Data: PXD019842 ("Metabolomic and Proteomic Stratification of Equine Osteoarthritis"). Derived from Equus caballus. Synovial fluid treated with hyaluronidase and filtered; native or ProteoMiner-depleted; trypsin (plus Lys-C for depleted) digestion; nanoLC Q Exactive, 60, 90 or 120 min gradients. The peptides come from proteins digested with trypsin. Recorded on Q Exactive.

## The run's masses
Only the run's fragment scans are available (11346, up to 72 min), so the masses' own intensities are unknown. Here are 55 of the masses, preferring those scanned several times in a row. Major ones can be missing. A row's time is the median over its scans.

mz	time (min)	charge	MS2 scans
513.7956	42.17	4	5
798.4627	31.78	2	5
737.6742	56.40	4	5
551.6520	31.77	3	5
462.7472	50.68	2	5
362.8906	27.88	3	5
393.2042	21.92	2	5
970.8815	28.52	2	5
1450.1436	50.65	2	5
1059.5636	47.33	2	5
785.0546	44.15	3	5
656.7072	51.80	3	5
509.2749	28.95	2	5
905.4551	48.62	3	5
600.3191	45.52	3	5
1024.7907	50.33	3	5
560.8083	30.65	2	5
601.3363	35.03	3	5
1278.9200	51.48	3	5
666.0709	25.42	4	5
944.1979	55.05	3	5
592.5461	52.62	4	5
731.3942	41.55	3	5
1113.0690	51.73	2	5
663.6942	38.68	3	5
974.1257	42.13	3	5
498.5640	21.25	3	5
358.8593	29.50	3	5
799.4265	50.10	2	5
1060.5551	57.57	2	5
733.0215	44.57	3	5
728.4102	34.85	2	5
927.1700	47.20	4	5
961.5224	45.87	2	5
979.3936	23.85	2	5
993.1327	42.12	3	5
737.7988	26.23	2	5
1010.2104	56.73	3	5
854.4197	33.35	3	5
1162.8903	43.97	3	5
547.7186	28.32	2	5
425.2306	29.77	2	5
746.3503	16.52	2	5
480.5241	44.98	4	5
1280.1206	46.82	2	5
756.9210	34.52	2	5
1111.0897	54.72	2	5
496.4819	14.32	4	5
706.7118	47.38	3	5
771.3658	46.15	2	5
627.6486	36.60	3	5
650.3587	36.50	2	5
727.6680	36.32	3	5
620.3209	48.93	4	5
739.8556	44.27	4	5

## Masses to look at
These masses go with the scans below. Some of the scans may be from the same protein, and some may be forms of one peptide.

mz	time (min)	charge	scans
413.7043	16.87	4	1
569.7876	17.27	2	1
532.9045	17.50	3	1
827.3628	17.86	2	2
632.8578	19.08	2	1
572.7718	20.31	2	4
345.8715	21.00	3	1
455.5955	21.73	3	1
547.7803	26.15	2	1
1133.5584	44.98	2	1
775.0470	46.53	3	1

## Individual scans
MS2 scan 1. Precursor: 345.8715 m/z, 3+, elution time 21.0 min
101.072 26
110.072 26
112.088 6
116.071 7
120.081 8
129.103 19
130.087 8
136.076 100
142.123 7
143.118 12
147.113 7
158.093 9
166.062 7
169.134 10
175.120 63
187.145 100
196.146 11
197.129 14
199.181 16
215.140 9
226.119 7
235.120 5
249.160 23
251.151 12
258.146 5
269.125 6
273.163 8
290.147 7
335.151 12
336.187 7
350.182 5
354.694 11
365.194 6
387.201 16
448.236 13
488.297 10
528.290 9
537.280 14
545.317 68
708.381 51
Best candidate: TLIYGANKR (99%)
Fragment annotation: 112.09 (immonium R-NH3), 136.08 (immonium Y), 158.09 (y1-NH3), 175.12 (y1), 187.15 (a2), 197.13 (b2-H2O), 215.14 (b2), 273.16 (y5²⁺), 354.69 (y6²⁺), 488.30 (y4), 528.29 (y5-NH3), 545.32 (y5), 708.38 (y6)

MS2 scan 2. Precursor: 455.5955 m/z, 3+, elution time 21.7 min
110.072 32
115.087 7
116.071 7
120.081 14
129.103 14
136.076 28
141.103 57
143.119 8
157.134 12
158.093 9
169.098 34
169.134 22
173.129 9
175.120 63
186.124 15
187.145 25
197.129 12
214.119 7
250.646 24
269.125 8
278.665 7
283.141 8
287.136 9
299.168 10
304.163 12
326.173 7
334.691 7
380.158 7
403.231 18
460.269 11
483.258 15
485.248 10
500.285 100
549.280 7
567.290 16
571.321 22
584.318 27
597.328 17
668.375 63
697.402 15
Best candidate: [+57.0215]-VNNKALPAPVER (45%); alternatively VNNK[+57.0215]ALPAPVER (25%)
Positional isomers that this scan does not fully resolve.
Fragment annotation under the best match: 129.10 (a1), 141.10 (int PA-CO), 158.09 (y1-NH3), 169.10 (int PA), 169.13 (int PV-CO), 175.12 (y1), 197.13 (int PV), 250.65 (y4²⁺), 287.14 (y2-NH3), 304.16 (y2), 326.17 (int PVE), 334.69 (y6²⁺), 403.23 (y3), 483.26 (y4-NH3), 500.29 (y4), 567.29 (b5-NH3), 571.32 (y5), 584.32 (b5), 668.38 (y6), 697.40 (b6)

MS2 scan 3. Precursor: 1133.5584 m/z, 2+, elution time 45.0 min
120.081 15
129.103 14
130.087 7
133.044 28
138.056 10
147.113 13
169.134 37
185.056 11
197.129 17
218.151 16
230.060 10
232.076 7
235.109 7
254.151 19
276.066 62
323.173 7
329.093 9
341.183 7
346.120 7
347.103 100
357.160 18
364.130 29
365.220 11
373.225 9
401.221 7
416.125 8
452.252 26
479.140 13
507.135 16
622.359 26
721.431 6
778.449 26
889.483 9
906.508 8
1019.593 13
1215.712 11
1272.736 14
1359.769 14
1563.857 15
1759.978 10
Best candidate: C[+57.0215]DAC[+57.0215]PVGFSGPVLQGVGISFAK (99%)
Fragment annotation: 120.08 (immonium F), 129.10 (y1-H2O), 130.09 (y1-NH3), 133.04 (a1), 147.11 (y1), 169.13 (int PV-CO), 197.13 (int PV), 218.15 (y2), 232.08 (int AC[+57.0215]), 235.11 (int FS), 254.15 (int PVG), 276.07 (b2), 329.09 (b3-H2O), 341.18 (int SGPV), 347.10 (b3), 357.16 (int C[+57.0215]PV), 365.22 (y3), 401.22 (int PVGF), 452.25 (y4), 479.14 (a4), 507.14 (b4), 622.36 (y6), 721.43 (y7), 778.45 (y8), 889.48 (y9-NH3), 906.51 (y9), 1019.59 (y10), 1215.71 (y12), 1272.74 (y13), 1359.77 (y14), 1563.86 (y16), 1759.98 (y18)

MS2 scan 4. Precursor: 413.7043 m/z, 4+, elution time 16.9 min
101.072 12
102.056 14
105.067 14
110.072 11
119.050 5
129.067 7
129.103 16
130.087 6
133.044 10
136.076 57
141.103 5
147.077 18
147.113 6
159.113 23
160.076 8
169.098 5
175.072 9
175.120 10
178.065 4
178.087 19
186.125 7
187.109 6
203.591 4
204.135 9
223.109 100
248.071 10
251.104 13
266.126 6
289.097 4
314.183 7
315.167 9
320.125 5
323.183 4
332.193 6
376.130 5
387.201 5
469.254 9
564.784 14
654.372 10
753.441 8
Best candidate: SYSSVSC[+57.0215]QVK[+57.0215]HQGK (70%); alternatively SYSSVSC[+57.0215]QVKH[+57.0215]QGK (5%)
Positional isomers that this scan does not fully resolve.
Fragment annotation under the best match: 101.07 (immonium Q), 110.07 (immonium H), 129.10 (y1-H2O), 130.09 (y1-NH3), 133.04 (immonium C(cam)), 136.08 (immonium Y), 147.08 (int SS-CO), 147.11 (y1), 175.07 (int SS), 186.13 (y2-H2O), 187.11 (y2-NH3), 204.14 (y2), 223.11 (a2), 248.07 (int SC[+57.0215]), 251.10 (b2), 266.13 (int HQ), 289.10 (int C[+57.0215]Q), 314.18 (y3-H2O), 315.17 (y3-NH3), 320.13 (b3-H2O), 323.18 (int K[+57.0215]H), 332.19 (y3), 376.13 (int SC[+57.0215]Q), 469.25 (y4), 564.78 (y9²⁺), 654.37 (y5), 753.44 (y6)

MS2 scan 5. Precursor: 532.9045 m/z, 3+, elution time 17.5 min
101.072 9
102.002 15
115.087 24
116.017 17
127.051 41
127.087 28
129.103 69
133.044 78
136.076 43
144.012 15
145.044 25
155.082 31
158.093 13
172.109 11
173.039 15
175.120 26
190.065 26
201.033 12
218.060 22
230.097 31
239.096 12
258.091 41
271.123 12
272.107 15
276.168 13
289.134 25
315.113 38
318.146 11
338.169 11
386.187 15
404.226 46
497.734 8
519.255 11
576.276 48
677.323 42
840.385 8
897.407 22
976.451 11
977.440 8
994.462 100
Best candidate: C[+57.0215]GPC[+57.0215]KPGYTGDQTR (99%)
Fragment annotation: 101.07 (immonium Q), 127.09 (int GP-CO), 133.04 (a1), 136.08 (immonium Y), 155.08 (int GP), 158.09 (y1-NH3), 175.12 (y1), 190.07 (a2), 218.06 (b2), 230.10 (int PC[+57.0215]-CO), 258.09 (int PC[+57.0215]), 276.17 (y2), 289.13 (int C[+57.0215]K), 315.11 (b3), 318.15 (int PGY), 386.19 (int PC[+57.0215]K), 404.23 (y3), 497.73 (y9²⁺), 519.26 (y4), 576.28 (y5), 677.32 (y6), 840.39 (y7), 897.41 (y8), 976.45 (y9-H2O), 977.44 (y9-NH3), 994.46 (y9)

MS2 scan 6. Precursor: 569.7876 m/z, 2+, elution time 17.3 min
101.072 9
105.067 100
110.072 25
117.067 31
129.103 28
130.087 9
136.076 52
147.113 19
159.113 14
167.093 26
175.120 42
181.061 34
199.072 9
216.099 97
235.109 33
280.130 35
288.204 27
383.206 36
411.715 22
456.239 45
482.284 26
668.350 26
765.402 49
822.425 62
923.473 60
Best candidate: SQTGPGEH[+57.0215]LR (75%)
Fragment annotation: 101.07 (immonium Q), 110.07 (immonium H), 175.12 (y1), 199.07 (b2-NH3), 216.10 (b2), 288.20 (y2), 383.21 (y6²⁺), 411.72 (y7²⁺), 482.28 (y3), 668.35 (y5), 765.40 (y6), 822.43 (y7), 923.47 (y8)

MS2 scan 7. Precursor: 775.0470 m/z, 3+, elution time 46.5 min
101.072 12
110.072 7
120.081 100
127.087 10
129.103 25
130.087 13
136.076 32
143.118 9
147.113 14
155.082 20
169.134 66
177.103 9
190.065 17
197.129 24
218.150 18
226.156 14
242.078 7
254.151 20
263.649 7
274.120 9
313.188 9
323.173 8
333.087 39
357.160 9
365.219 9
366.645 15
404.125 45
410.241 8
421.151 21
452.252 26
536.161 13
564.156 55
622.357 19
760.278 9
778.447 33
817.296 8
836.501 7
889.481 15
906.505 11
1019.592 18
Compared with scan 3, the neutral mass is about 57.02 Da heavier. Shared peaks include that scan's y1, y2, y3, y4, y6, y8, y9 and y10. Moved by the same mass: that scan's b2 to 333.09, b3 to 404.13, b4 to 564.16.
Best candidate: [+57.0215]-C[+57.0215]DAC[+57.0215]PVGFSGPVLQGVGISFAK (75%)
Fragment annotation: 101.07 (immonium Q), 120.08 (immonium F), 127.09 (int GP-CO), 129.10 (y1-H2O), 130.09 (y1-NH3), 147.11 (y1), 155.08 (int GP), 169.13 (int PV-CO), 190.07 (a1), 197.13 (int PV), 218.15 (y2), 254.15 (int PVG), 333.09 (b2), 357.16 (int C[+57.0215]PV), 365.22 (y3), 404.13 (b3), 452.25 (y4), 536.16 (a4), 564.16 (b4), 622.36 (y6), 760.28 (b6), 778.45 (y8), 817.30 (b7), 889.48 (y9-NH3), 906.51 (y9), 1019.59 (y10)

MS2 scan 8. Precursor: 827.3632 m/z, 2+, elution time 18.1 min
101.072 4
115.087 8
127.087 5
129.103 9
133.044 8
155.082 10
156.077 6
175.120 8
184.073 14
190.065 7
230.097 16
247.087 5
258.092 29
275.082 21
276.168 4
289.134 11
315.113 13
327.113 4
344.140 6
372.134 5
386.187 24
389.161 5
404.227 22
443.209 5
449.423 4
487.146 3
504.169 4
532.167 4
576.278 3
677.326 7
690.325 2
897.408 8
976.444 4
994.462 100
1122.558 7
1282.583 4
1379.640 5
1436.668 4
Compared with scan 5, this peptide measures about 57.02 Da heavier. The peaks in common include scan 5's y1, y2, y3, y5, y6, y8 and y9. Moved by the same mass: scan 5's b2 to 275.08, b3 to 372.13.
Best candidate: [+57.0215]-C[+57.0215]GPC[+57.0215]KPGYTGDQTR (90%)
Fragment annotation: 101.07 (immonium Q), 127.09 (int GP-CO), 133.04 (immonium C(cam)), 155.08 (int GP), 175.12 (y1), 190.07 (a1), 230.10 (int PC[+57.0215]-CO), 247.09 (a2), 258.09 (int PC[+57.0215]), 275.08 (b2), 276.17 (y2), 289.13 (int C[+57.0215]K), 315.11 (int GPC[+57.0215]), 344.14 (a3), 372.13 (b3), 386.19 (int PC[+57.0215]K), 404.23 (y3), 443.21 (int GPC[+57.0215]K), 504.17 (a4), 532.17 (b4), 576.28 (y5), 677.33 (y6), 690.33 (y12²⁺), 897.41 (y8), 976.44 (y9-H2O), 994.46 (y9), 1122.56 (y10), 1282.58 (y11), 1379.64 (y12), 1436.67 (y13)

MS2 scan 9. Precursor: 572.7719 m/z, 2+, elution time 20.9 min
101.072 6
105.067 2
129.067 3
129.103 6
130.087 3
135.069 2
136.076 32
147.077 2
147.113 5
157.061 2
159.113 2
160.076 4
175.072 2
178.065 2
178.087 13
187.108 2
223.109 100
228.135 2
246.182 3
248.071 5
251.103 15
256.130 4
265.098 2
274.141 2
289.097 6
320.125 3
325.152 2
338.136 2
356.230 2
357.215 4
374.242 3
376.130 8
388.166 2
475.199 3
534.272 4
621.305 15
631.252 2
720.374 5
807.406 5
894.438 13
Best candidate: SYSSVSC[+57.0215]QVK (99%)
Fragment annotation: 101.07 (immonium Q), 129.10 (y1-H2O), 130.09 (y1-NH3), 136.08 (immonium Y), 147.08 (int SS-CO), 147.11 (y1), 157.06 (int SS-H2O), 159.11 (int SV-CO), 175.07 (int SS), 187.11 (int SV), 223.11 (a2), 228.14 (int QV), 246.18 (y2), 248.07 (int SC[+57.0215]), 251.10 (b2), 256.13 (int SSV-H2O), 274.14 (int SSV), 289.10 (int C[+57.0215]Q), 320.13 (b3-H2O), 338.14 (b3), 356.23 (y3-H2O), 357.22 (y3-NH3), 374.24 (y3), 376.13 (int SC[+57.0215]Q), 388.17 (int C[+57.0215]QV), 475.20 (int VSC[+57.0215]Q), 534.27 (y4), 621.31 (y5), 720.37 (y6), 807.41 (y7), 894.44 (y8)

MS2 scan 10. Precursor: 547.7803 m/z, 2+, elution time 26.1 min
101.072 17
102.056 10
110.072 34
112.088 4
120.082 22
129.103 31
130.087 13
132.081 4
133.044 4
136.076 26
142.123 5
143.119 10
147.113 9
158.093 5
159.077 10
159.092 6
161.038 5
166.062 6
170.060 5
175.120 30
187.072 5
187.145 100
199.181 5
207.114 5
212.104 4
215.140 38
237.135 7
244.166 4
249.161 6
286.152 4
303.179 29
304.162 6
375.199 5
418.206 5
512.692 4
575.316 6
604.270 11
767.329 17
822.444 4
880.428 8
Best candidate: TLIYAN[+0.9840]NER (85%); alternatively TLIYANN[+0.9840]ER (10%)
Positional isomers that this scan does not fully resolve.
Fragment annotation under the best match: 102.06 (immonium E), 112.09 (immonium R-NH3), 136.08 (immonium Y), 158.09 (y1-NH3), 159.08 (int AN[+0.9840]-CO), 175.12 (y1), 187.07 (int AN[+0.9840]), 187.15 (a2), 215.14 (b2), 286.15 (y2-H2O), 304.16 (y2), 418.21 (y3), 604.27 (y5), 767.33 (y6)

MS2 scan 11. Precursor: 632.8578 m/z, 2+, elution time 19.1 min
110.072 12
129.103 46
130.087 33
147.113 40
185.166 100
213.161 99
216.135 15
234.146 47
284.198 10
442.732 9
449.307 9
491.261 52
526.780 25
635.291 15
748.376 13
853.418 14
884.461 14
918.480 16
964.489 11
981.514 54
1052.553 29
Best candidate: VLAPHRDELSK (99%)
Fragment annotation: 110.07 (immonium H), 129.10 (y1-H2O), 130.09 (y1-NH3), 147.11 (y1), 185.17 (a2), 213.16 (b2), 216.14 (y2-H2O), 234.15 (y2), 284.20 (b3), 442.73 (y7²⁺), 491.26 (y8²⁺), 526.78 (y9²⁺), 635.29 (int PHRDE), 748.38 (int PHRDEL), 884.46 (y7), 918.48 (b8), 964.49 (y8-NH3), 981.51 (y8), 1052.55 (y9)

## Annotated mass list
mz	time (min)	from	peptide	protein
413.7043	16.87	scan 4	SYSSVSC[+57.0215]QVK[+57.0215]HQGK (uncertain)	IGL, if the peptide is right
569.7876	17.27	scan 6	SQTGPGEH[+57.0215]LR (uncertain)	THBS4, if the peptide is right
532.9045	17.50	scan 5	C[+57.0215]GPC[+57.0215]KPGYTGDQTR	THBS4
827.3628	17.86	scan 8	[+57.0215]-C[+57.0215]GPC[+57.0215]KPGYTGDQTR	THBS4
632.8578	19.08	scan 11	VLAPHRDELSK	IGHM
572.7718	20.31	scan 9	SYSSVSC[+57.0215]QVK	IGL
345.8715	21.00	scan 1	TLIYGANKR	a variant or close relative of IGL
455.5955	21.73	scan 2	[+57.0215]-VNNKALPAPVER (only a guess)	IGHM, if the peptide is right
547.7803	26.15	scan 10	TLIYAN[+0.9840]NER (site uncertain)	a variant or close relative of IGL
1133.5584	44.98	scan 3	C[+57.0215]DAC[+57.0215]PVGFSGPVLQGVGISFAK	THBS4
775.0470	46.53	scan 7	[+57.0215]-C[+57.0215]DAC[+57.0215]PVGFSGPVLQGVGISFAK (uncertain)	THBS4, if the peptide is right

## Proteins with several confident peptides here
- Scans 1, 9 and 10: 3 peptides of Immmunoglobulin lambda light chain variable region (IGL, A0A0A1E6K4) or of its close relatives. Scan 4 may belong here too.
- Scans 3, 5 and 8: 2 peptides of Thrombospondin-4 (THBS4, F7E0P3). These scans cover residues 350-371 and 403-416 of its 961 residues. Scans 6 and 7 may belong here too.